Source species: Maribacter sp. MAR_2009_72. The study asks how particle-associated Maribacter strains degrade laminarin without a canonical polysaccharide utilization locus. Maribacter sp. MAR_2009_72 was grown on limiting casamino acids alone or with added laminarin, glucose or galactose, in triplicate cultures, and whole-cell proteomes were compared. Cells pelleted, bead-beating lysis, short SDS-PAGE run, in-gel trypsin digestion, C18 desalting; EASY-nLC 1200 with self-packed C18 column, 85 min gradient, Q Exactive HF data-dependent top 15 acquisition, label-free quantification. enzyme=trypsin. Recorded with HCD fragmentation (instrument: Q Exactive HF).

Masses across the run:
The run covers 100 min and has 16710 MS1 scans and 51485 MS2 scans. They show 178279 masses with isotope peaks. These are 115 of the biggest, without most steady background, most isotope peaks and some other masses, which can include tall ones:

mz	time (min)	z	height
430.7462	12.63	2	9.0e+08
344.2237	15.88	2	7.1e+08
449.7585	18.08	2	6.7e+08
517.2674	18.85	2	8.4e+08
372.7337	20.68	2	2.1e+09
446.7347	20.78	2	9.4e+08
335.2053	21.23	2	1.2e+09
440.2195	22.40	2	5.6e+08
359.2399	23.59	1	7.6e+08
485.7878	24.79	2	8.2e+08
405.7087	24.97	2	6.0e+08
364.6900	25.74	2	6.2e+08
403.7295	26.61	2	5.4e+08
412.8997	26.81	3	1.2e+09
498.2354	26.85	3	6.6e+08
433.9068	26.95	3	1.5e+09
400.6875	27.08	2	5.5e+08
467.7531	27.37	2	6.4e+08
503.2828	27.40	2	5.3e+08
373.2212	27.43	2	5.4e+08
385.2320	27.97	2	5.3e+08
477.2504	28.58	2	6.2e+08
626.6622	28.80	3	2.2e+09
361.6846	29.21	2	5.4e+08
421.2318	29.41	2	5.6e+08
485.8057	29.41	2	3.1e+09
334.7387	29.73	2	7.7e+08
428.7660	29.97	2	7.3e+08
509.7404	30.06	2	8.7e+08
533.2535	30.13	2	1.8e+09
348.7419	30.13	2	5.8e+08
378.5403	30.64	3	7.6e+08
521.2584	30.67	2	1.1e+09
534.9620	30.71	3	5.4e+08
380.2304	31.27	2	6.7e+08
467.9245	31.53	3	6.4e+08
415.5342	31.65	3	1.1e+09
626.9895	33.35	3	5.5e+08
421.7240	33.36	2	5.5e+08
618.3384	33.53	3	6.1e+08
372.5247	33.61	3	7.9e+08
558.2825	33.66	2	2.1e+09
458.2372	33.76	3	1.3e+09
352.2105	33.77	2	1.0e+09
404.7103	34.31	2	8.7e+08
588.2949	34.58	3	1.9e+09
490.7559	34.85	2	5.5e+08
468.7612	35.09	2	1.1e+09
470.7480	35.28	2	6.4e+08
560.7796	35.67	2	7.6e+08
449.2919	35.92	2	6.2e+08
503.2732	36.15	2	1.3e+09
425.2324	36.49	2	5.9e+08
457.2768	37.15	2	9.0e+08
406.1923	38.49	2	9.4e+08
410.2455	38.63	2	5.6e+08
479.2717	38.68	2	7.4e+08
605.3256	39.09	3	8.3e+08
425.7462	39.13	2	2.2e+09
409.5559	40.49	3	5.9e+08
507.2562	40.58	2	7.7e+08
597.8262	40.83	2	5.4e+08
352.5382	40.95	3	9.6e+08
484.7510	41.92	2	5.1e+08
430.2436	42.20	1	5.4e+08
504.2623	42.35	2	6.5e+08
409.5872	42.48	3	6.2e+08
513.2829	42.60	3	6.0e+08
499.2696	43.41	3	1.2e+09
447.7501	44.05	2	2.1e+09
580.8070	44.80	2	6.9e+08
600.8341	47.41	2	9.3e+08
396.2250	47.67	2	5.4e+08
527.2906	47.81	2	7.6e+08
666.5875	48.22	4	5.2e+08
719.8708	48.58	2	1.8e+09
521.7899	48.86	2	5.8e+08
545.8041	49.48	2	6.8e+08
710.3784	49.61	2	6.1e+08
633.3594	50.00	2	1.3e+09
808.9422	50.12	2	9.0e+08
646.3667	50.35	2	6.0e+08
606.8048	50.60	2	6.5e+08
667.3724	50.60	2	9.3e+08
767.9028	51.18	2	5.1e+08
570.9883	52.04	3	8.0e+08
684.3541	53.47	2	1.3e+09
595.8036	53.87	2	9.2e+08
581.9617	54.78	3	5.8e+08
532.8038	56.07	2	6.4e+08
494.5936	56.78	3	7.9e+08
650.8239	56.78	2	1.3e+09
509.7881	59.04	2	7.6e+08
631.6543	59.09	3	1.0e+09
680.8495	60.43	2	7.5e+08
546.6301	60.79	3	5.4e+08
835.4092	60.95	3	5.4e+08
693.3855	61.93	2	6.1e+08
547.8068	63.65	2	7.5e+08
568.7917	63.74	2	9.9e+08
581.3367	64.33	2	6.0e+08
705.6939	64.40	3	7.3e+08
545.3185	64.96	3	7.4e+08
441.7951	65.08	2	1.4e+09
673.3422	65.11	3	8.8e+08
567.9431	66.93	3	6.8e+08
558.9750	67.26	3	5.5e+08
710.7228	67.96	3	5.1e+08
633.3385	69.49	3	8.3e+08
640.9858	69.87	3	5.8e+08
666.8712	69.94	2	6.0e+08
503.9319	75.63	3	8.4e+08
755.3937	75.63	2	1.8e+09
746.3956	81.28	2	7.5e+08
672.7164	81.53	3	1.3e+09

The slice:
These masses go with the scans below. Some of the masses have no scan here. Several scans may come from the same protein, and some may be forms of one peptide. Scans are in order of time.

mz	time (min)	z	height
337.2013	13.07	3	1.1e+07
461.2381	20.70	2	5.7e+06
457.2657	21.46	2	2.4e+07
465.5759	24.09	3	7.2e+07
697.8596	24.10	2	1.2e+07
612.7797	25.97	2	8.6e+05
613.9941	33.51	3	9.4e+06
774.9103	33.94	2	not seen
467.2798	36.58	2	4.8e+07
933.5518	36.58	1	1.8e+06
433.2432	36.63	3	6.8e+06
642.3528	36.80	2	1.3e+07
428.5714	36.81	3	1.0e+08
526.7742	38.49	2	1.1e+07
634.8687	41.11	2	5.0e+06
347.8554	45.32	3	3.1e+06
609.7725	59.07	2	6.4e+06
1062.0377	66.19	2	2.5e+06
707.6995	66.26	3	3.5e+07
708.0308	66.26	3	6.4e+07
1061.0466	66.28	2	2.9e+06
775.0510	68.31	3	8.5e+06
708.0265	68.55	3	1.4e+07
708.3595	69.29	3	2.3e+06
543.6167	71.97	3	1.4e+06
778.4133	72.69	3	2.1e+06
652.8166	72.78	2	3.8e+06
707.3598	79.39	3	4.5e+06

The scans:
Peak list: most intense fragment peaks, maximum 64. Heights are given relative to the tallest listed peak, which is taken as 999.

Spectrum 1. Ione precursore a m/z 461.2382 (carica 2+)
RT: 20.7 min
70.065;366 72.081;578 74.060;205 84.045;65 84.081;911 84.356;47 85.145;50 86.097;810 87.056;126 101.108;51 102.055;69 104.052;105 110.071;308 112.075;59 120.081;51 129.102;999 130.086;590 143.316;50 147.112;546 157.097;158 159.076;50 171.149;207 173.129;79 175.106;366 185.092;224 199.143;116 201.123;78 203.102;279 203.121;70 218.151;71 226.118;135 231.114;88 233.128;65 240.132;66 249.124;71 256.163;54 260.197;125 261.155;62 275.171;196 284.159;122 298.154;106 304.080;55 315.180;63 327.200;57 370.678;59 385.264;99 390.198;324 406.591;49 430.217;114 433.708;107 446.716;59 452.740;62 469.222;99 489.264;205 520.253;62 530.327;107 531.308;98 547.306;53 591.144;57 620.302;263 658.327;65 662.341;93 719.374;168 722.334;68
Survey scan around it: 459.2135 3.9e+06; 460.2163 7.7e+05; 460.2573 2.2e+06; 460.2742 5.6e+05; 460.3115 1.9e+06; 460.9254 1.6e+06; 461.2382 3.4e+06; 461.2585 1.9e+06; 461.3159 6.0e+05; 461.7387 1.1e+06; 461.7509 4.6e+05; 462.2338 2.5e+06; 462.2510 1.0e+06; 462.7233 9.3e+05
Identified fragments: 72.08 (Imm-V), 74.06 (a(1)), 84.08 (Imm-K-NH3), 101.11 (Imm-K), 104.05 (Imm-M), 129.10 (y(1)-H2O), 130.09 (y(1)-NH3), 147.11 (y(1)), 175.11 (a(2)), 185.09 (b(2)-H2O), 201.12 (y(2)-NH3), 203.10 (b(2)), 218.15 (y(2)), 275.17 (y(3)), 284.16 (b(3)-H2O), 390.20 (y(4)), 489.26 (y(5)), 620.30 (y(6)), 719.37 (y(7))
ID: TTVMVN[+0.9840]GAK (prob. 99%)

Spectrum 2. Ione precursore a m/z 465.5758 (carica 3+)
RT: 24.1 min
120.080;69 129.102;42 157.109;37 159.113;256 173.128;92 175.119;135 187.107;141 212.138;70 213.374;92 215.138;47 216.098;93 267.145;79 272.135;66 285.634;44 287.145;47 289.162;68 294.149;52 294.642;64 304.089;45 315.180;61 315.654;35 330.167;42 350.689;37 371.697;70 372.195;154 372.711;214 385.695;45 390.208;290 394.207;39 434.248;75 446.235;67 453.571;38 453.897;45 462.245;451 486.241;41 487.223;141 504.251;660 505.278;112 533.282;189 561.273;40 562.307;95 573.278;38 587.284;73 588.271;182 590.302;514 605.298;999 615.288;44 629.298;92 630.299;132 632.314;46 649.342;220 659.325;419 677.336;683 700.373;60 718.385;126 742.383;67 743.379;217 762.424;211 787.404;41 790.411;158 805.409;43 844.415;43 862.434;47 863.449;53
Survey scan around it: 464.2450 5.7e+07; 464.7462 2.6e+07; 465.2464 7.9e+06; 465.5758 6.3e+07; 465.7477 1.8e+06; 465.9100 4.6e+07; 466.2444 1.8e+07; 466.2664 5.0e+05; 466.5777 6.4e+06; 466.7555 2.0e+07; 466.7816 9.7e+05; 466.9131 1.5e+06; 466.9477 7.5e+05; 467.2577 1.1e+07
Identified fragments: 120.08 (Imm-F), 157.11 (y(1)-H2O), 175.12 (y(1)), 215.14 (internal-LT), 216.10 (internal-TN), 267.15 (b(5)²⁺), 272.14 (y(2)-NH3), 287.15 (b(6)-NH3²⁺), 289.16 (y(2)), 294.15 (y(5)-H2O²⁺), 294.64 (y(5)-NH3²⁺), 315.18 (b(3)), 330.17 (b(7)-H2O²⁺), 350.69 (y(6)-H2O²⁺), 372.20 (y(3)-H2O), 390.21 (y(3)), 394.21 (y(7)-H2O²⁺), 434.25 (a(4)), 446.24 (b(9)²⁺), 462.25 (b(4)), 486.24 (y(4)-H2O), 487.22 (y(4)-NH3), 504.25 (y(4)), 533.28 (b(5)), 562.31 (a(6)), 573.28 (b(6)-NH3), 587.28 (y(5)-H2O), 588.27 (y(5)-NH3), 590.30 (b(6)), 605.30 (y(5)), 649.34 (a(7)), 659.33 (b(7)-H2O), 677.34 (b(7)), 700.37 (y(6)-H2O), 718.39 (y(6)), 762.42 (a(8)), 787.40 (y(7)-H2O), 790.41 (b(8)), 805.41 (y(7)), 844.42 (y(8)-H2O), 862.43 (y(8))
ID: RGTFAGSLTNTNR (prob. 99%)

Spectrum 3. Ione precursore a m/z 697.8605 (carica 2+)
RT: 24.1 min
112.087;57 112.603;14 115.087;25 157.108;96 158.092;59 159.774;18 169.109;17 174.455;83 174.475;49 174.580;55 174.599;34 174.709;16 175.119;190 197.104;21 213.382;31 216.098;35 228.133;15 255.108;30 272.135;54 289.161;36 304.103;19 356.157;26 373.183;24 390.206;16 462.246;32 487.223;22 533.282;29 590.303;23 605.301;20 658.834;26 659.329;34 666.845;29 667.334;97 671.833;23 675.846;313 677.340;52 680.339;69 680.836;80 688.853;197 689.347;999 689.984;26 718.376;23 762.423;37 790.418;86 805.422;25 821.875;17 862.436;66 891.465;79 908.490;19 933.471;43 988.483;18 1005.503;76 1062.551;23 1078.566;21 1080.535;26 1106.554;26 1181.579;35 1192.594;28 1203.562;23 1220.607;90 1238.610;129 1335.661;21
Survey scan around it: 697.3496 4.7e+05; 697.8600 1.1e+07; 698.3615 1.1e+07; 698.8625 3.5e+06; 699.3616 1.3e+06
Same neutral mass as scan 2, at another charge and at about the same time. Recurring here: that scan's b(8), y(1), y(2), y(3), y(5), y(6), y(7) and y(8).
Identified fragments: 112.09 (Imm-R-NH3), 157.11 (y(1)-H2O), 158.09 (y(1)-NH3), 175.12 (y(1)), 197.10 (b(2)-NH3), 216.10 (internal-TN), 272.14 (y(2)-NH3), 289.16 (y(2)), 373.18 (y(3)-NH3), 390.21 (y(3)), 462.25 (b(4)), 487.22 (y(4)-NH3), 533.28 (b(5)), 590.30 (b(6)), 605.30 (y(5)), 659.33 (b(7)-H2O), 677.34 (b(7)), 688.85 (p-H2O²⁺), 689.35 (p-NH3²⁺), 718.38 (y(6)), 762.42 (a(8)), 790.42 (b(8)), 805.42 (y(7)), 862.44 (y(8)), 891.47 (b(9)), 933.47 (y(9)), 988.48 (b(10)-NH3), 1005.50 (b(10)), 1078.57 (a(11)), 1080.54 (y(10)), 1106.55 (b(11)), 1181.58 (y(11)), 1203.56 (b(12)-NH3), 1220.61 (b(12)), 1238.61 (y(12))
ID: RGTFAGSLTNTNR (prob. 99%)

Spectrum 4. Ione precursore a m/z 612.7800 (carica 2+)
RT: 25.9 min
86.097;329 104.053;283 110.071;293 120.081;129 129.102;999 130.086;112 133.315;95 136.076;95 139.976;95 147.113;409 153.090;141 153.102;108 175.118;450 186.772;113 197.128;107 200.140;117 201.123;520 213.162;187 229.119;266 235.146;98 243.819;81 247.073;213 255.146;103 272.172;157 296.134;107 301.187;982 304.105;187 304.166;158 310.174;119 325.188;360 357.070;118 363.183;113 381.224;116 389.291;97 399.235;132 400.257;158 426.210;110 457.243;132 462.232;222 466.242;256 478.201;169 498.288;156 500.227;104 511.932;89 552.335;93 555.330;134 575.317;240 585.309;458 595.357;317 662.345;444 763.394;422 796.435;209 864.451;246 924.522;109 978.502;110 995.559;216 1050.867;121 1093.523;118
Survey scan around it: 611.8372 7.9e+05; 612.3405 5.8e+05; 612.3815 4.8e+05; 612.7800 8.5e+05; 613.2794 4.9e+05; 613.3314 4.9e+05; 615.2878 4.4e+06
Identified fragments: 86.10 (Imm-L/I), 104.05 (Imm-M), 175.12 (y(1)), 247.07 (b(2)), 304.17 (y(2)), 462.23 (y(4)), 575.32 (y(5)), 662.35 (y(6)), 763.39 (y(7)), 864.45 (y(8)), 978.50 (y(9)), 1093.52 (y(10))
ID: MDNTTSLSAER (prob. 99%)

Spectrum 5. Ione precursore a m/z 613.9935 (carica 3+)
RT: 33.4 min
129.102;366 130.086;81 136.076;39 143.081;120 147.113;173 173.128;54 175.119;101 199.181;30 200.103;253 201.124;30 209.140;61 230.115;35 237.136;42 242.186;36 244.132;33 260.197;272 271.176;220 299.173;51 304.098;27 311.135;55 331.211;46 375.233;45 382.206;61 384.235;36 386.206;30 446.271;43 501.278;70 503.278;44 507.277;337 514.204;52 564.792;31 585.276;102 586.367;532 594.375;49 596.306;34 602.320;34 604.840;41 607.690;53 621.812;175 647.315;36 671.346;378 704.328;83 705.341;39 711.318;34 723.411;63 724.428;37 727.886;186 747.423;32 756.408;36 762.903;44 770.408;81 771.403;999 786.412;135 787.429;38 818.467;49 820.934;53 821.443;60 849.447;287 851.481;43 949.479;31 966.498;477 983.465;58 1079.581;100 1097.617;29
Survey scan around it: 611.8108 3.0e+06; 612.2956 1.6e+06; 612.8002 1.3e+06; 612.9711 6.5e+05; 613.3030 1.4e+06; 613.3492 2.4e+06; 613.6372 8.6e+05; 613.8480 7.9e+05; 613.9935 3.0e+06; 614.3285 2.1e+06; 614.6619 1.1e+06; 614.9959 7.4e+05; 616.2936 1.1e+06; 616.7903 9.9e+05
Identified fragments: 143.08 (b(2)), 173.13 (internal-SI-CO), 175.12 (y(1)), 200.10 (b(3)), 201.12 (internal-SI), 271.18 (a(4)), 299.17 (b(4)), 375.23 (y(3)), 386.21 (b(5)), 446.27 (y(4)), 507.28 (y(10)²⁺), 564.79 (y(11)²⁺), 596.31 (b(13)-NH3²⁺), 621.81 (y(12)²⁺), 671.35 (y(13)²⁺), 727.89 (y(14)²⁺), 771.40 (y(15)²⁺), 786.41 (y(8)), 820.93 (y(16)²⁺), 821.44 (y(16)²⁺ 13C), 849.45 (y(17)²⁺)
ID: AAGVSIVNDARPGGEATVR (prob. 99%)
Probable co-eluting peptide: RNLPIEGADLK, 2+, precursor 613.35. Ions: 147.11 (y(1)), 260.20 (y(2)), 384.24 (b(3)), 503.28 (y(5)), 594.38 (b(5)), 723.41 (b(6)), 966.50 (b(9)), 1079.58 (b(10))

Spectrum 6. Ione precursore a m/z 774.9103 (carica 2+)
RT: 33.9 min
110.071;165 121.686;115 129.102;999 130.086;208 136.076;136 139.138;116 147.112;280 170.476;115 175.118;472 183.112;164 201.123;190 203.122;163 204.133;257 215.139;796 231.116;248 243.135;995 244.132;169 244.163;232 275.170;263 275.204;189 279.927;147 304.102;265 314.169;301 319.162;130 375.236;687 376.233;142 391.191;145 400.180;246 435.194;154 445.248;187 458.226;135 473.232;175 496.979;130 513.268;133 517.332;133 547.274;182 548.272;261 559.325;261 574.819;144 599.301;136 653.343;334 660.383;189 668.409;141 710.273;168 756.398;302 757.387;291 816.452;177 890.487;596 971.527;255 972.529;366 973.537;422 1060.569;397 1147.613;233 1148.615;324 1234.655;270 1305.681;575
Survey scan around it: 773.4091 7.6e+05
Identified fragments: -
ID: unassigned

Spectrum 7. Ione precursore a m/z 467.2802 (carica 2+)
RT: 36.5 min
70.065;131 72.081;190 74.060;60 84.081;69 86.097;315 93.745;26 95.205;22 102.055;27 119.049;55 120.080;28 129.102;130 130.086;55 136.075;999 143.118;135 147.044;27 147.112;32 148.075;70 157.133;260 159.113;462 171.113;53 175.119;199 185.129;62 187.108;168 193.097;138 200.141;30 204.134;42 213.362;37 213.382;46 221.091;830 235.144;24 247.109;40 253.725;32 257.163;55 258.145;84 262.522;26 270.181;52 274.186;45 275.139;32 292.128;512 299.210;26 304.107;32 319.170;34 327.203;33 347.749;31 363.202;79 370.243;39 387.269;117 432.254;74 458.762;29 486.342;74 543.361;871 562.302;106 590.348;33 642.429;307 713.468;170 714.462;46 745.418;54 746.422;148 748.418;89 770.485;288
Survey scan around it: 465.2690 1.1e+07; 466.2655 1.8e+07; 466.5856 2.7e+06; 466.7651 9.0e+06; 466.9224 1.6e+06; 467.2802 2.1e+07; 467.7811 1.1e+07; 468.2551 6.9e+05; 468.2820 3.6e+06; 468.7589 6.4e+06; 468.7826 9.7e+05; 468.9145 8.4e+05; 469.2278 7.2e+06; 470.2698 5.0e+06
Identified fragments: 72.08 (Imm-V), 86.10 (Imm-L/I), 136.08 (Imm-Y), 143.12 (internal-AV-CO), 171.11 (internal-AV), 175.12 (y(1)), 193.10 (a(2)), 221.09 (b(2)), 257.16 (y(2)-NH3), 270.18 (internal-GVI), 274.19 (y(2)), 292.13 (b(3)), 327.20 (internal-AVGV), 370.24 (y(3)-NH3), 387.27 (y(3)), 458.76 (p-NH3²⁺), 486.34 (y(4)), 543.36 (y(5)), 642.43 (y(6)), 713.47 (y(7)), 770.49 (y(8))
ID: YGAVGVIVR (prob. 99%)

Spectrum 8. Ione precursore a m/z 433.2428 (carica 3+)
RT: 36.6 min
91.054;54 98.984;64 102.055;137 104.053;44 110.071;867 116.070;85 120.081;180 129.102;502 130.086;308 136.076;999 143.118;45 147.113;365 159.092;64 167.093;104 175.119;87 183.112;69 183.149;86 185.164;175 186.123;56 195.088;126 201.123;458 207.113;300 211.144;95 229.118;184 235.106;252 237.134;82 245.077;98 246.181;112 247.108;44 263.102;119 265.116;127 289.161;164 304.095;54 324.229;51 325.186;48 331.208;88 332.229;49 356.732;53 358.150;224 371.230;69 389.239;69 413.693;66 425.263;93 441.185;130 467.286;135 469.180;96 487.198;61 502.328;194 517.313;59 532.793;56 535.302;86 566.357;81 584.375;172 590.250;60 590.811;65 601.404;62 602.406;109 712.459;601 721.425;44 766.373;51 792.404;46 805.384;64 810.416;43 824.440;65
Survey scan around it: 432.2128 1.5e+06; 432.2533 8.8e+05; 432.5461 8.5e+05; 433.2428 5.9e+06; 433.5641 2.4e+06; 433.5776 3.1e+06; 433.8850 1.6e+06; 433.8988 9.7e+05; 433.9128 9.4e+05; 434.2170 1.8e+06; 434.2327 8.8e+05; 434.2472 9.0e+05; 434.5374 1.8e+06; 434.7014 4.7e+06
Identified fragments: 102.06 (Imm-E), 110.07 (Imm-H), 129.10 (y(1)-H2O), 130.09 (y(1)-NH3), 136.08 (Imm-Y), 147.11 (y(1)), 167.09 (internal-GH-CO), 183.15 (internal-PI-CO), 195.09 (internal-GH), 201.12 (a(2)), 211.14 (internal-PI), 229.12 (b(2)), 246.18 (y(2)), 324.23 (internal-PII), 356.73 (y(6)²⁺), 358.15 (internal-YGH), 371.23 (y(3)-H2O), 389.24 (y(3)), 425.26 (y(7)²⁺), 467.29 (internal-PIIE[+14.0157]), 502.33 (y(4)), 535.30 (y(9)²⁺), 566.36 (internal-PIIE[+14.0157]V), 712.46 (y(6))
ID: VEYGHPIIE[+14.0157]VK (prob. 90%)

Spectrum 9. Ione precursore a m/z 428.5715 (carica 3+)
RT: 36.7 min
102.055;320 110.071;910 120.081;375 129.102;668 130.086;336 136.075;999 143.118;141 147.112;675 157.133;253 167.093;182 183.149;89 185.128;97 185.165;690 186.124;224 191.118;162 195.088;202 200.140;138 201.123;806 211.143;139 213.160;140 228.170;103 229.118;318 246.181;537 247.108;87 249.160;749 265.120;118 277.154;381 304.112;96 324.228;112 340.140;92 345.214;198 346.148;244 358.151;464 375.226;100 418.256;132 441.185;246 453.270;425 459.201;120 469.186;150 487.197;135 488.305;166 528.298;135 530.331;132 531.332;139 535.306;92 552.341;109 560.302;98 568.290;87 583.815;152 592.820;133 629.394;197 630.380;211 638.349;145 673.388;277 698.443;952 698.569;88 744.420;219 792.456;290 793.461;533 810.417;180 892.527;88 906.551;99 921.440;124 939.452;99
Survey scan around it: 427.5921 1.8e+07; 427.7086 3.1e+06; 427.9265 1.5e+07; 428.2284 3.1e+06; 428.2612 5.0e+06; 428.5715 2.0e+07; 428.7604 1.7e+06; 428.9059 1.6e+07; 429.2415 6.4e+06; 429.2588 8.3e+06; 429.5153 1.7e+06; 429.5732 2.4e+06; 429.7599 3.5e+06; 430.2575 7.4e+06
Relative to scan 8, this peptide measures about 14.01 Da lighter. Recurring here: that scan's b(2), y(1) and y(2). Moved by the same mass, divided by the ion's charge: that scan's y(3) to 375.23, y(4) to 488.31, y(6) to 698.44, y(7)²⁺ to 418.26, y(9)²⁺ to 528.30.
Identified fragments: 102.06 (Imm-E), 110.07 (Imm-H), 129.10 (y(1)-H2O), 130.09 (y(1)-NH3), 136.08 (Imm-Y), 147.11 (y(1)), 201.12 (a(2)), 228.17 (y(2)-H2O), 229.12 (b(2)), 246.18 (y(2)), 324.23 (internal-PII), 358.15 (internal-YGH), 375.23 (y(3)), 418.26 (y(7)²⁺), 453.27 (internal-PIIE), 487.20 (internal-EYGH), 488.31 (y(4)), 528.30 (y(9)²⁺), 552.34 (internal-PIIEV), 560.30 (b(10)-H2O²⁺), 583.82 (y(10)-H2O²⁺), 592.82 (y(10)²⁺), 698.44 (y(6)), 892.53 (y(8))
ID: VEYGHPIIEVK (prob. 99%)
Probable co-eluting peptide: VIYIYVGKPTK, 3+, precursor 427.59. Ions: 213.16 (b(2)), 345.21 (y(3)), 530.33 (y(5)), 629.39 (y(6)), 792.46 (y(7))

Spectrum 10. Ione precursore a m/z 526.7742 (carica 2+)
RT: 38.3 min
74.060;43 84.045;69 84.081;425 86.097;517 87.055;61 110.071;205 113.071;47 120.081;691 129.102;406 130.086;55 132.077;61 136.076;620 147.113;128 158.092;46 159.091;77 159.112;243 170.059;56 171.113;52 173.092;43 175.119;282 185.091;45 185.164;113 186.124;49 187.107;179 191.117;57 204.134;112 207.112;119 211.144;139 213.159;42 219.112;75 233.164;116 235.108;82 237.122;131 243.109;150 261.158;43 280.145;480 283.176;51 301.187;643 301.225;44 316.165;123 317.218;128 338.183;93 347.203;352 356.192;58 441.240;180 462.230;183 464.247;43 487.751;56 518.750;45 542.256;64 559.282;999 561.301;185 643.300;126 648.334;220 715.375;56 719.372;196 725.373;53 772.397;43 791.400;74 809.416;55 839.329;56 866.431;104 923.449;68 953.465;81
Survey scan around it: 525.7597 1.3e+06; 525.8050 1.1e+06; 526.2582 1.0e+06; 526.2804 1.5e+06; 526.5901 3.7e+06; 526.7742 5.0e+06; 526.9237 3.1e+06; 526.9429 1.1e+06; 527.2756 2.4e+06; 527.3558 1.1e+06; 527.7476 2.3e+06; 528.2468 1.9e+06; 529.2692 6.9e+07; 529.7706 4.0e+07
Identified fragments: 84.08 (Imm-K-NH3), 120.08 (Imm-F), 129.10 (y(1)-H2O), 130.09 (y(1)-NH3), 136.08 (Imm-Y), 147.11 (y(1)), 159.11 (a(2)), 186.12 (y(2)-H2O), 187.11 (b(2)), 204.13 (y(2)), 283.18 (y(3)-H2O), 301.19 (y(3)), 316.17 (b(3)-H2O), 464.25 (y(4)), 561.30 (y(5)), 648.33 (y(6)), 719.37 (y(7)), 866.43 (y(8)), 953.47 (y(9))
ID: VSFASPYPGK (prob. 99%)
From: TIGR00266 family protein (V1I91_11695, A0ABU7IUT1, Maribacter cobaltidurans)
Probable co-eluting peptide: NQLTGEYGGVPDTAR, 3+, precursor 526.59. Ions: 175.12 (y(1)), 243.11 (b(2)), 347.20 (y(3)), 356.19 (b(3)), 462.23 (y(4)), 559.28 (y(5)), 643.30 (b(6)), 715.38 (y(7)), 772.40 (y(8))

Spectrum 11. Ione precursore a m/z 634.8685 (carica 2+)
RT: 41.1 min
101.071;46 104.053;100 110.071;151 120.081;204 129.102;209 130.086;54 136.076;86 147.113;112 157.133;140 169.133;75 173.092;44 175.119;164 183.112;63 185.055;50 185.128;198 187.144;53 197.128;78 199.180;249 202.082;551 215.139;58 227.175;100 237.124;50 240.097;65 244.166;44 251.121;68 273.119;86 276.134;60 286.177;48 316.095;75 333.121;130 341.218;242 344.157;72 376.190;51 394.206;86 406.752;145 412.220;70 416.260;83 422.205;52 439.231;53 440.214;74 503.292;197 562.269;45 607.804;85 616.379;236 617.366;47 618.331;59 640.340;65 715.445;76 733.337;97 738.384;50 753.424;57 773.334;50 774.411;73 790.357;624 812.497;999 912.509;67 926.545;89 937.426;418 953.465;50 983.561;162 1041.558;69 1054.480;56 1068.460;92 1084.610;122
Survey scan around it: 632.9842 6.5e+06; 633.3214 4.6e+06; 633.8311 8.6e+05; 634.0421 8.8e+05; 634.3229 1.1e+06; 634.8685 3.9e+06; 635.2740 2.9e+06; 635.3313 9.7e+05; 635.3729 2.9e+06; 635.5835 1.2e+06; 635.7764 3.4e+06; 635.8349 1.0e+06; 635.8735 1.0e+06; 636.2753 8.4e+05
Identified fragments: 157.13 (a(2)), 175.12 (y(1)), 185.13 (b(2)), 273.12 (internal-TGN), 286.18 (b(3)), 344.16 (internal-ATGN), 406.75 (y(8)²⁺), 416.26 (y(4)), 439.23 (b(5)-H2O), 440.21 (b(5)-NH3), 503.29 (y(5)), 616.38 (y(6)), 715.45 (y(7)), 812.50 (y(8)), 926.55 (y(9)), 983.56 (y(10)), 1084.61 (y(11))
ID: IATGNPVLSGAIR (prob. 99%)

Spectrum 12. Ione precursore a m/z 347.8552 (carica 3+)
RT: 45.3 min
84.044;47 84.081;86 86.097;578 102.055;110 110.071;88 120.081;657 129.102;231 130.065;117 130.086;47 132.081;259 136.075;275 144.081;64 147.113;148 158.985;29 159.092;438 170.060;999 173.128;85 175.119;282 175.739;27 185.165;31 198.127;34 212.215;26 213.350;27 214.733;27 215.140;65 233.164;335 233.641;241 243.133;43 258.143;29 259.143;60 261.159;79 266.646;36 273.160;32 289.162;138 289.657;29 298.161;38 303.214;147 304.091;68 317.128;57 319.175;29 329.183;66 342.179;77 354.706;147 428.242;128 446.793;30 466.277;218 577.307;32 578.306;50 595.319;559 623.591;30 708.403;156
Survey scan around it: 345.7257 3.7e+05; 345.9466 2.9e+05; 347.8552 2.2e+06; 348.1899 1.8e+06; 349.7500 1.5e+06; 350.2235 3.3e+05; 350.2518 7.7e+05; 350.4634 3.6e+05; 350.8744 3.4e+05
Identified fragments: 84.04 (Imm-E-H2O), 84.08 (Imm-K-NH3), 86.10 (Imm-L/I), 102.06 (Imm-E), 120.08 (Imm-F), 136.08 (Imm-Y), 159.09 (Imm-W), 175.12 (y(1)), 215.14 (internal-LE-CO), 233.16 (internal-FL-CO), 233.64 (y(3)²⁺), 243.13 (internal-LE), 261.16 (internal-FL), 289.16 (y(4)-H2O²⁺), 298.16 (y(4)²⁺), 303.21 (y(2)), 342.18 (p-NH3³⁺), 354.71 (y(5)²⁺), 428.24 (y(6)²⁺), 466.28 (y(3)), 577.31 (y(4)-H2O), 595.32 (y(4)), 708.40 (y(5))
ID: WFLEYKR (prob. 99%)

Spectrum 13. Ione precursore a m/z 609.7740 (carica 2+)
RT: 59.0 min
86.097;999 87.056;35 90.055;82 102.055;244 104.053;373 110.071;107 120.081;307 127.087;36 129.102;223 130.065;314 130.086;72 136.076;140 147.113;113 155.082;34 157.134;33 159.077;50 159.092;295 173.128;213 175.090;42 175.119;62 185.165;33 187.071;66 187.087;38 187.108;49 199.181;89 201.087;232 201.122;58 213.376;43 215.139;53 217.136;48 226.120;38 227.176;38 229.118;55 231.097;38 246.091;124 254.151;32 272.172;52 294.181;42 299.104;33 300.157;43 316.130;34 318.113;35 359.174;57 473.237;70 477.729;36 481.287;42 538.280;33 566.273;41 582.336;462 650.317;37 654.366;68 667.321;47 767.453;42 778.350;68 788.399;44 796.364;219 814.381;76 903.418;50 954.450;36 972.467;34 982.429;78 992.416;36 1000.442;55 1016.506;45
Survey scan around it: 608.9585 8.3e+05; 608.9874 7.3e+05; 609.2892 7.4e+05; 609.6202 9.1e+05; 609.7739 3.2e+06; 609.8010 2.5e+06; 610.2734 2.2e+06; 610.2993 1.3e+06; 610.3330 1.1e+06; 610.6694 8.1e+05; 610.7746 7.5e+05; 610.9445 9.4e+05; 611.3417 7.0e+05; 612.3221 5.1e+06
Identified fragments: 86.10 (Imm-L/I), 90.06 (y(1)), 102.06 (a(1)), 110.07 (Imm-H), 120.08 (Imm-F), 159.08 (a(2)), 159.09 (Imm-W), 187.07 (b(2)), 201.09 (y(2)-H2O), 231.10 (internal-TE), 300.16 (b(3)), 316.13 (internal-EW), 566.27 (b(5)-H2O), 667.32 (b(6)-H2O), 796.36 (b(7)-H2O), 814.38 (b(7)), 972.47 (a(8)), 982.43 (b(8)-H2O), 1000.44 (b(8))
ID: EGIFHTEWEA (prob. 99%)

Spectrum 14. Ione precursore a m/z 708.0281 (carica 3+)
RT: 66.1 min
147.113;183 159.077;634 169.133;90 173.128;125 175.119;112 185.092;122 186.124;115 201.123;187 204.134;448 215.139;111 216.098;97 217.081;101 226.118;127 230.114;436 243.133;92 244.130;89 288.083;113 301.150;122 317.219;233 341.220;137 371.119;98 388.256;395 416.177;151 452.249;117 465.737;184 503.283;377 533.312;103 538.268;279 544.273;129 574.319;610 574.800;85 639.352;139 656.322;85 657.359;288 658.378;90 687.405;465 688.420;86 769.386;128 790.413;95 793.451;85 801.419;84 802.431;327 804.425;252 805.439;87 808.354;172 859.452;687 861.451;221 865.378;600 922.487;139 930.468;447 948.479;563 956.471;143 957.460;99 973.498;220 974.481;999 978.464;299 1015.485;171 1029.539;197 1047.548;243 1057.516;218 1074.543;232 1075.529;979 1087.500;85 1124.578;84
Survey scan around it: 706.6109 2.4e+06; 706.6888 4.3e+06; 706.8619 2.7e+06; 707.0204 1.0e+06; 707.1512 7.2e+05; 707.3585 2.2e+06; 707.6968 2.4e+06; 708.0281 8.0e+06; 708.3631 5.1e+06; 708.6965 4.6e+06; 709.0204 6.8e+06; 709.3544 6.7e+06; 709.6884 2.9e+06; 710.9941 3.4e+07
Identified fragments: 147.11 (y(1)), 159.08 (b(2)), 173.13 (internal-VT-CO), 186.12 (y(2)-H2O), 201.12 (internal-VT), 204.13 (y(2)), 217.08 (internal-TN[+0.9840]), 230.11 (b(3)), 244.13 (internal-DK), 288.08 (internal-N[+0.9840]GD), 301.15 (b(4)), 317.22 (y(3)), 388.26 (y(4)), 416.18 (b(5)), 465.74 (b(10)-H2O²⁺), 503.28 (y(5)), 538.27 (y(11)²⁺), 544.27 (b(6)), 574.32 (y(6)), 574.80 (b(12)²⁺), 639.35 (b(7)-H2O), 657.36 (b(7)), 687.41 (y(7)), 802.43 (y(8)), 804.43 (b(8)), 859.45 (y(9)), 861.45 (b(9)), 930.47 (b(10)-H2O), 948.48 (b(10)), 956.47 (y(10)-H2O), 957.46 (y(10)-NH3), 973.50 (y(20)-H2O²⁺), 974.48 (y(10)), 1029.54 (b(11)-H2O), 1047.55 (b(11)), 1057.52 (y(11)-H2O), 1075.53 (y(11))
ID: TGAADKLFGSVTN[+0.9840]GDLADALGK (prob. 98%)

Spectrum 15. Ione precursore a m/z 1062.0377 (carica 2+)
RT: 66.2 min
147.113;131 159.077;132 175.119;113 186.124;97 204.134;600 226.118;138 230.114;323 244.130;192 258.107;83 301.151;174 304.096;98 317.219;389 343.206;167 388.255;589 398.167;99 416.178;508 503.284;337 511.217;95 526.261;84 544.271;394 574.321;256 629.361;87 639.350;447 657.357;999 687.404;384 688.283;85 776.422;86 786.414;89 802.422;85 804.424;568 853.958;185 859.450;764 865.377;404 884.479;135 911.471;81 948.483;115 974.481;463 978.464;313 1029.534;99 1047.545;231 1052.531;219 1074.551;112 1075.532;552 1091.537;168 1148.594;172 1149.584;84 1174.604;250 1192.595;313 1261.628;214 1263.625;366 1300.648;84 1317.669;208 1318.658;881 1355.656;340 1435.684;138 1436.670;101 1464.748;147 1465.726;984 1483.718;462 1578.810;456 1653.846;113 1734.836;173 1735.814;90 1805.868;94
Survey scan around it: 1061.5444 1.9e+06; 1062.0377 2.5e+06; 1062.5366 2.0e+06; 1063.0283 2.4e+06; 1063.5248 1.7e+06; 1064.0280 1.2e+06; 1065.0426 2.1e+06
Identified fragments: 147.11 (y(1)), 159.08 (b(2)), 186.12 (y(2)-H2O), 204.13 (y(2)), 230.11 (b(3)), 244.13 (internal-DK), 258.11 (internal-AAD), 301.15 (b(4)), 317.22 (y(3)), 388.26 (y(4)), 398.17 (b(5)-H2O), 416.18 (b(5)), 503.28 (y(5)), 526.26 (b(6)-H2O), 544.27 (b(6)), 574.32 (y(6)), 629.36 (a(7)), 639.35 (b(7)-H2O), 657.36 (b(7)), 687.40 (y(7)), 786.41 (b(8)-H2O), 802.42 (y(8)), 804.42 (b(8)), 853.96 (y(17)²⁺), 859.45 (y(9)), 911.47 (y(18)²⁺), 948.48 (b(10)), 974.48 (y(10)), 1029.53 (b(11)-H2O), 1047.55 (b(11)), 1052.53 (p-H2O²⁺), 1075.53 (y(11)), 1148.59 (b(12)), 1174.60 (y(12)), 1261.63 (y(13)), 1263.63 (b(13)), 1300.65 (y(14)-H2O), 1318.66 (y(14)), 1435.68 (b(15)), 1465.73 (y(15)), 1578.81 (y(16)), 1734.84 (b(18)), 1805.87 (b(19))
ID: TGAADKLFGSVTN[+0.9840]GDLADALGK as its M+1 isotope (prob. 90%)

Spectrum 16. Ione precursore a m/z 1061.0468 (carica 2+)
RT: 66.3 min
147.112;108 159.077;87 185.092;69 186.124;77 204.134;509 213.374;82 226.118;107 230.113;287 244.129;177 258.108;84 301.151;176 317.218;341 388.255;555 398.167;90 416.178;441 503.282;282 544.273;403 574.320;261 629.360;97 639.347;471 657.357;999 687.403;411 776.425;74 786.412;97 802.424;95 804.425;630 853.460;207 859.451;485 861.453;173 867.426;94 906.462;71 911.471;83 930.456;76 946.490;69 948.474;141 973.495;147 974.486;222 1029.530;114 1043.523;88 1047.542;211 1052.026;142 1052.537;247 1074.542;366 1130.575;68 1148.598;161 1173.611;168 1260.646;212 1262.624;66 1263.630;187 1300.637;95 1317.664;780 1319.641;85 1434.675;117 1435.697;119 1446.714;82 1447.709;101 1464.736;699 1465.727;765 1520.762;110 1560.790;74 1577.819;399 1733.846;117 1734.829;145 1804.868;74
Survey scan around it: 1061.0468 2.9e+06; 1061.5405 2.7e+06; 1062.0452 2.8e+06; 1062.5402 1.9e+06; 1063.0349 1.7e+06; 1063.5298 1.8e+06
Relative to scan 14, this peptide measures about 0.98 Da lighter. Shared peaks include that scan's y(2), y(3), y(4), y(5), y(6), y(7), y(8) and y(9). Shifted by that mass: scan 14's y(10) to 973.50, y(11) to 1074.54.
Identified fragments: 147.11 (y(1)), 159.08 (b(2)), 186.12 (y(2)-H2O), 204.13 (y(2)), 230.11 (b(3)), 244.13 (internal-DK), 258.11 (internal-AAD), 301.15 (b(4)), 317.22 (y(3)), 388.26 (y(4)), 398.17 (b(5)-H2O), 416.18 (b(5)), 503.28 (y(5)), 544.27 (b(6)), 574.32 (y(6)), 629.36 (a(7)), 639.35 (b(7)-H2O), 657.36 (b(7)), 687.40 (y(7)), 776.43 (a(8)), 786.41 (b(8)-H2O), 802.42 (y(8)), 804.43 (b(8)), 853.46 (y(17)²⁺), 859.45 (y(9)), 861.45 (b(9)), 867.43 (b(18)²⁺), 946.49 (y(19)²⁺), 948.47 (b(10)), 973.50 (y(10)), 1029.53 (b(11)-H2O), 1047.54 (b(11)), 1052.54 (p-NH3²⁺), 1074.54 (y(11)), 1130.58 (b(12)-H2O), 1148.60 (b(12)), 1173.61 (y(12)), 1260.65 (y(13)), 1300.64 (y(14)-NH3), 1317.66 (y(14)), 1434.68 (b(15)), 1446.71 (y(15)-H2O), 1447.71 (y(15)-NH3), 1464.74 (y(15)), 1560.79 (y(16)-NH3), 1577.82 (y(16)), 1733.85 (b(18)), 1804.87 (b(19))
ID: TGAADKLFGSVTNGDLADALGK (prob. 99%)

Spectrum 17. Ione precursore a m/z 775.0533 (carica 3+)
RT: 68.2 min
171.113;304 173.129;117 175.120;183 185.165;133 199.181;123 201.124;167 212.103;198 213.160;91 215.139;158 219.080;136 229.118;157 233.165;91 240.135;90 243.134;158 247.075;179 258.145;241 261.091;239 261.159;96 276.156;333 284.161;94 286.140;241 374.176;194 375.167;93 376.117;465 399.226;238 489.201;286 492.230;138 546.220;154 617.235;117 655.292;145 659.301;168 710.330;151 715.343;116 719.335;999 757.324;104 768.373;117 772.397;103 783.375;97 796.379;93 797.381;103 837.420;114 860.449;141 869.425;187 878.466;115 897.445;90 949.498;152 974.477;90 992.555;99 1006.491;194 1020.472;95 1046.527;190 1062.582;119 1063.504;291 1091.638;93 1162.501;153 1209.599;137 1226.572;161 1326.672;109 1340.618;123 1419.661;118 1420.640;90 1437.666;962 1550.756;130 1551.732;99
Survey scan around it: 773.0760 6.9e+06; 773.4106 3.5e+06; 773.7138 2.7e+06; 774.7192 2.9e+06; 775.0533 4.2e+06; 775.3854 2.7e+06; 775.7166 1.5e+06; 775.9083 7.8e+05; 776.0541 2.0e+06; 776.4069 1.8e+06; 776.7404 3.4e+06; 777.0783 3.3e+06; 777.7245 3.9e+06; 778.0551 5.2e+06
Identified fragments: 171.11 (b(2)), 201.12 (internal-ID-CO), 212.10 (internal-PN), 215.14 (internal-TL), 219.08 (internal-DM-CO), 229.12 (internal-ID), 243.13 (internal-EI), 247.08 (internal-DM), 258.15 (y(2)-H2O), 261.09 (internal-ME), 276.16 (y(2)), 286.14 (internal-GID), 374.18 (internal-MEI), 375.17 (internal-PNY), 376.12 (internal-DME), 399.23 (b(4)), 489.20 (internal-IDME), 492.23 (y(4)), 655.29 (y(5)), 659.30 (b(6)), 710.33 (y(12)-H2O²⁺), 719.34 (y(12)²⁺), 768.37 (y(6)), 772.40 (b(7)), 869.43 (y(7)), 1006.49 (y(8)), 1063.50 (y(9)), 1226.57 (y(10)), 1340.62 (y(11)), 1419.66 (y(12)-H2O), 1420.64 (y(12)-NH3), 1437.67 (y(12)), 1550.76 (y(13))
ID: LGIDMEILPNYGHTLYTDEK as its M+1 isotope (prob. 99%)

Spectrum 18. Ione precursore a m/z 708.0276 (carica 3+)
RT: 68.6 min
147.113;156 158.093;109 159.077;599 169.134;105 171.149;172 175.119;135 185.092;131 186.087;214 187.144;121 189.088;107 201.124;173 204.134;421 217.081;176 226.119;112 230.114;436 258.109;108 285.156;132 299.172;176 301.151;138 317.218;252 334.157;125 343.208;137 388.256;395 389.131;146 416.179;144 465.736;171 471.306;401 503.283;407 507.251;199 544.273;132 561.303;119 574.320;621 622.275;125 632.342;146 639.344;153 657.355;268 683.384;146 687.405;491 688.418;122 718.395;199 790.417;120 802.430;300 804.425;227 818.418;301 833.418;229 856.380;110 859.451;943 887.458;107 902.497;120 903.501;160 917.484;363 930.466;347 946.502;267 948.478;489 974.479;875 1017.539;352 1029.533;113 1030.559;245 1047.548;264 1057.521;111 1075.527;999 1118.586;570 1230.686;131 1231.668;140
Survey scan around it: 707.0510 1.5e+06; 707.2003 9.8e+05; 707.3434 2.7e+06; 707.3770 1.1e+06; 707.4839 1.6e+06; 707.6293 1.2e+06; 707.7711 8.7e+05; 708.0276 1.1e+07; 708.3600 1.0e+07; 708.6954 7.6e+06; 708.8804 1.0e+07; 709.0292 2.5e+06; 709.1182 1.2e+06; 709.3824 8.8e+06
Same precursor as scan 14, but 3 min later. Shared peaks include that scan's y(4), y(5), y(6), y(7), y(8), y(9), y(10) and y(11).
Identified fragments: 147.11 (y(1)), 159.08 (b(2)), 189.09 (internal-TN[+0.9840]-CO), 201.12 (internal-VT), 204.13 (y(2)), 217.08 (internal-TN[+0.9840]), 230.11 (b(3)), 258.11 (internal-AAD), 301.15 (b(4)), 317.22 (y(3)), 388.26 (y(4)), 389.13 (internal-TN[+0.9840]GD), 416.18 (b(5)), 465.74 (b(10)-H2O²⁺), 503.28 (y(5)), 544.27 (b(6)), 574.32 (y(6)), 639.34 (b(7)-H2O), 657.36 (b(7)), 687.41 (y(7)), 802.43 (y(8)), 804.43 (b(8)), 859.45 (y(9)), 930.47 (b(10)-H2O), 948.48 (b(10)), 974.48 (y(10)), 1029.53 (b(11)-H2O), 1047.55 (b(11)), 1057.52 (y(11)-H2O), 1075.53 (y(11))
ID: TGAADKLFGSVTN[+0.9840]GDLADALGK (prob. 99%)

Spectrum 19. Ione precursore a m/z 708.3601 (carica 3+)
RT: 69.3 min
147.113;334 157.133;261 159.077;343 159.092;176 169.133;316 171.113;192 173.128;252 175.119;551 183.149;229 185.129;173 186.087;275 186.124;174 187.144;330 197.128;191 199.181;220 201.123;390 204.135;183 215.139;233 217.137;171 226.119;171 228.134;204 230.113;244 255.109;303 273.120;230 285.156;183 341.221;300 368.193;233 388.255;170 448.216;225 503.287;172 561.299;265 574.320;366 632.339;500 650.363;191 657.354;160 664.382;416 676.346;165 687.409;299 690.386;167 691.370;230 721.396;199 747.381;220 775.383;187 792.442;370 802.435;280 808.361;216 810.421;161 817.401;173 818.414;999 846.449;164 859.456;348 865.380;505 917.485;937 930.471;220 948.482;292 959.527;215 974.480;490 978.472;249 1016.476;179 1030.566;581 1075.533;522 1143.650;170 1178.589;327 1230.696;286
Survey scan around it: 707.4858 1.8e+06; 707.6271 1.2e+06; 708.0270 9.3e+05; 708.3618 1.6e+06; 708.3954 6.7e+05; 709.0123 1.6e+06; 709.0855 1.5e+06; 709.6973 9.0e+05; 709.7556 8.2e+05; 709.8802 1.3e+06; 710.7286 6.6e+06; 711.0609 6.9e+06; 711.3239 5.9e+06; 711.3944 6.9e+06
Identified fragments: 147.11 (y(1)), 159.08 (b(2)), 186.12 (y(2)-H2O), 204.14 (y(2)), 230.11 (b(3)), 388.26 (y(4)), 503.29 (y(5)), 574.32 (y(6)), 657.35 (b(7)), 687.41 (y(7)), 802.44 (y(8)), 859.46 (y(9)), 930.47 (b(10)-H2O), 948.48 (b(10)), 974.48 (y(10)), 1075.53 (y(11))
ID: TGAADKLFGSVTN[+0.9840]GDLADALGK as its M+1 isotope (prob. 90%)

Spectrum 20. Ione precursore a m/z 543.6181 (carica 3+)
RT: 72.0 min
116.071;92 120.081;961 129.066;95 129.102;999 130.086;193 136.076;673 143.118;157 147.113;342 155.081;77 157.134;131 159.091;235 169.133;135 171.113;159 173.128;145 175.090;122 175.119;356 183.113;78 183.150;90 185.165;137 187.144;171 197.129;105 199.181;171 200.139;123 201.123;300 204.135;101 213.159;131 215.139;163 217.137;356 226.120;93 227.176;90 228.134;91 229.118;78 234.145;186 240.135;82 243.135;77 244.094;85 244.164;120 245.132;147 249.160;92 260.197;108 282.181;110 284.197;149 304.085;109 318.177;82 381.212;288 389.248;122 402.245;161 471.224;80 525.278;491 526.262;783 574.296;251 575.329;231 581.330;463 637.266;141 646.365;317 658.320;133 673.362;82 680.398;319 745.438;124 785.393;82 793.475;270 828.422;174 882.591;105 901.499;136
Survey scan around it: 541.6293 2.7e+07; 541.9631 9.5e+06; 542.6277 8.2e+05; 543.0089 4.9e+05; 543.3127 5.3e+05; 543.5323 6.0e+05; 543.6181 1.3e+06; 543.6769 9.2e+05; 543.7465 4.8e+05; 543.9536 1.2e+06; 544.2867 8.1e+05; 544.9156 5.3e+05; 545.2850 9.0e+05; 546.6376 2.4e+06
Identified fragments: 120.08 (Imm-F), 129.10 (y(1)-H2O), 130.09 (y(1)-NH3), 136.08 (Imm-Y), 147.11 (y(1)), 217.14 (a(2)), 234.15 (y(2)), 245.13 (b(2)), 381.21 (y(3)), 581.33 (y(5)), 637.27 (b(5)), 680.40 (y(6)), 793.48 (y(7))
ID: MLYDNAQLVSIFSK (prob. 99%)

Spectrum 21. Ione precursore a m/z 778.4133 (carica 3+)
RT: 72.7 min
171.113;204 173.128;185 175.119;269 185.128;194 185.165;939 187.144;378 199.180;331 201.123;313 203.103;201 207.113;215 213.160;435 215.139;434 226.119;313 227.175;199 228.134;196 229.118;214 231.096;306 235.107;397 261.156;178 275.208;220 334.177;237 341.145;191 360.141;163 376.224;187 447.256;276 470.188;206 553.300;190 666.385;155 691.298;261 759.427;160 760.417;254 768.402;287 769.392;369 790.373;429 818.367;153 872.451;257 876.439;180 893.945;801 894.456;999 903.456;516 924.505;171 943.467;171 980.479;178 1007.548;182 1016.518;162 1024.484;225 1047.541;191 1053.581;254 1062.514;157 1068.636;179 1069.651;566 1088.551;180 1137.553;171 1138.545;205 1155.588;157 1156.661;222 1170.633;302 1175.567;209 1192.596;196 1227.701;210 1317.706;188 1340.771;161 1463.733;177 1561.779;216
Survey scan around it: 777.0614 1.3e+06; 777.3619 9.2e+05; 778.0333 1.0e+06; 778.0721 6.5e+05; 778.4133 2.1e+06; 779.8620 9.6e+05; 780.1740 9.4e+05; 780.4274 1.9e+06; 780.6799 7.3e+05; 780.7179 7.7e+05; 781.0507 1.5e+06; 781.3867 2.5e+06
Identified fragments: 185.17 (a(2)), 213.16 (b(2)), 275.21 (y(2)), 334.18 (internal-VYA), 341.15 (internal-PQD), 376.22 (b(3)), 447.26 (b(4)), 470.19 (internal-PQDE), 553.30 (y(4)), 666.39 (y(5)), 893.95 (y(14)²⁺), 943.47 (y(15)²⁺), 1170.63 (y(9)), 1317.71 (y(10)), 1561.78 (y(12))
ID: LVYAVPQDEFYIDIIYDKK as its M+1 isotope (prob. 99%)
From: Thiol-disulfide isomerase or thioredoxin (SAMN05192545_3068, A0ABY0UV43, Maribacter dokdonensis)

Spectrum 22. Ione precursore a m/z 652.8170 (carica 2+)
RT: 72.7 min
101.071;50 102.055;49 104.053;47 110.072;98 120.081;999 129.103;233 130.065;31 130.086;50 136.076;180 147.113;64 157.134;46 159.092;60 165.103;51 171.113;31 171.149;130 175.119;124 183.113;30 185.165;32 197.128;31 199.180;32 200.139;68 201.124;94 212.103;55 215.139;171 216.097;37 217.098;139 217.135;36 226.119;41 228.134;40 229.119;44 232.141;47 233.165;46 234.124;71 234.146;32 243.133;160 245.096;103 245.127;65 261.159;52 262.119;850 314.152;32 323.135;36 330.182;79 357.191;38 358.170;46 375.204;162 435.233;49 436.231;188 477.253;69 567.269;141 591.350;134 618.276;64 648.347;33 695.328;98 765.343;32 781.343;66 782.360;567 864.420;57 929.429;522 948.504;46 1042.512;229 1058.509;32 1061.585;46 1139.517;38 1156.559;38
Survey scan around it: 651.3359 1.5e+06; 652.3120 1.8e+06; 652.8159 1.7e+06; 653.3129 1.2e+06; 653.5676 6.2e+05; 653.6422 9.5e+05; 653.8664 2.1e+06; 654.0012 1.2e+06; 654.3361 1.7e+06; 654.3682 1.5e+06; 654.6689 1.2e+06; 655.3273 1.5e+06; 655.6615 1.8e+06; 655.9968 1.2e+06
Identified fragments: 101.07 (Imm-Q), 104.05 (Imm-M), 120.08 (Imm-F), 175.12 (y(1)), 200.14 (internal-NL-CO), 216.10 (internal-SQ), 228.13 (internal-NL), 232.14 (y(2)), 233.17 (internal-LF-CO), 234.12 (a(2)), 245.10 (b(2)-NH3), 261.16 (internal-LF), 262.12 (b(2)), 357.19 (b(3)-H2O), 375.20 (b(3)), 436.23 (y(4)), 567.27 (y(5)), 695.33 (y(6)), 782.36 (y(7)), 929.43 (y(8)), 1042.51 (y(9)), 1156.56 (y(10))
ID: FNLFSQMGFGR as its M+1 isotope (prob. 99%)

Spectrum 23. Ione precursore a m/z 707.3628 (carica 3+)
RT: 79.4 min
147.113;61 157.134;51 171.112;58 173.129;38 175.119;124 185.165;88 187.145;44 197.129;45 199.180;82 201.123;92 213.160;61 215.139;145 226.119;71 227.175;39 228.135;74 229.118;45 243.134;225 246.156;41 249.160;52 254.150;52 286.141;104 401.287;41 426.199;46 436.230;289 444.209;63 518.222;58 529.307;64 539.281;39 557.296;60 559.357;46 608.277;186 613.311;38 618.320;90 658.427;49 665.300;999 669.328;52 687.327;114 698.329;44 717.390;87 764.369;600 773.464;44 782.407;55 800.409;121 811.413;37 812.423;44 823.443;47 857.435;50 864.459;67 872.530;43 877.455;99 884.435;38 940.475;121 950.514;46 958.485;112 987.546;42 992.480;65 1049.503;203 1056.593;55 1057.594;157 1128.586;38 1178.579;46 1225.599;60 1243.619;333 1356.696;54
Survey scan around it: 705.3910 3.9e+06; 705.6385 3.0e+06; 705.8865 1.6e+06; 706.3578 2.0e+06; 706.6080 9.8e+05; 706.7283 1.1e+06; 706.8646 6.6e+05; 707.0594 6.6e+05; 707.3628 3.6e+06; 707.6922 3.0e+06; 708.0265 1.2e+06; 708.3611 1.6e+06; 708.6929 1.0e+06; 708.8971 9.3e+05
Identified fragments: 171.11 (internal-LG), 173.13 (internal-SI-CO), 185.17 (internal-IV-CO), 187.15 (internal-TL-CO), 197.13 (internal-TL-H2O), 199.18 (internal-IL-CO), 201.12 (internal-SI), 213.16 (internal-IV), 215.14 (internal-TL), 226.12 (b(2)-H2O), 227.18 (internal-IL), 229.12 (internal-DI), 286.14 (internal-LGD), 436.23 (y(3)), 608.28 (y(5)), 613.31 (b(13)-H2O²⁺), 665.30 (y(6)), 669.33 (b(7)-H2O), 687.33 (b(7)), 764.37 (y(7)), 782.41 (b(8)-H2O), 800.41 (b(8)), 857.44 (b(9)), 877.46 (y(8)), 940.48 (b(10)-H2O), 958.49 (b(10)), 992.48 (y(9)), 1049.50 (y(10)), 1128.59 (b(12)), 1225.60 (b(13)-H2O), 1243.62 (b(13)), 1356.70 (b(14))
ID: DKGEGSILGTLGDIVGGDNRF (prob. 90%)
From: TIGR00266 family protein (V1I91_11695, A0ABU7IUT1, Maribacter cobaltidurans)

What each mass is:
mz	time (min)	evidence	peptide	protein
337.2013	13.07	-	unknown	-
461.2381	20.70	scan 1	TTVMVN[+0.9840]GAK	-
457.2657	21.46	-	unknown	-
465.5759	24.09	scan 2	RGTFAGSLTNTNR	-
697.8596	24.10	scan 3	RGTFAGSLTNTNR	-
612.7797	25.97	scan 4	MDNTTSLSAER	-
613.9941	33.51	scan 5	AAGVSIVNDARPGGEATVR	-
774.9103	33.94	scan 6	unknown	-
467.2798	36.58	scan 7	YGAVGVIVR	-
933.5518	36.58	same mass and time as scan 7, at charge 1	YGAVGVIVR	-
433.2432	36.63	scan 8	VEYGHPIIE[+14.0157]VK	-
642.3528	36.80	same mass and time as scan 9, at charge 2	VEYGHPIIEVK	-
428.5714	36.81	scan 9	VEYGHPIIEVK	-
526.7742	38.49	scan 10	VSFASPYPGK	TIGR00266 family protein (A0ABU7IUT1)
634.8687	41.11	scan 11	IATGNPVLSGAIR	-
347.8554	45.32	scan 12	WFLEYKR	-
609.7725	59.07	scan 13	EGIFHTEWEA	-
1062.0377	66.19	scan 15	TGAADKLFGSVTN[+0.9840]GDLADALGK as its M+1 isotope	-
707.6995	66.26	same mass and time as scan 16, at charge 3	TGAADKLFGSVTNGDLADALGK	-
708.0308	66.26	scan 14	TGAADKLFGSVTN[+0.9840]GDLADALGK	-
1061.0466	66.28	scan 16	TGAADKLFGSVTNGDLADALGK	-
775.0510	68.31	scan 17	LGIDMEILPNYGHTLYTDEK as its M+1 isotope	-
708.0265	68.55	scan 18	TGAADKLFGSVTN[+0.9840]GDLADALGK	-
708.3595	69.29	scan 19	TGAADKLFGSVTN[+0.9840]GDLADALGK as its M+1 isotope	-
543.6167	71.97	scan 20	MLYDNAQLVSIFSK	-
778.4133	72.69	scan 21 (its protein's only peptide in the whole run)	LVYAVPQDEFYIDIIYDKK as its M+1 isotope	Thiol-disulfide isomerase or thioredoxin (A0ABY0UV43) (rests on one peptide)
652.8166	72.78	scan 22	FNLFSQMGFGR as its M+1 isotope	-
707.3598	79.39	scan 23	DKGEGSILGTLGDIVGGDNRF	TIGR00266 family protein (A0ABU7IUT1)

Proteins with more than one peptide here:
- Scans 10 and 23: 2 peptides of TIGR00266 family protein (V1I91_11695, A0ABU7IUT1, Maribacter cobaltidurans). These scans cover residues 90-99 and 245-265 of its 265 residues.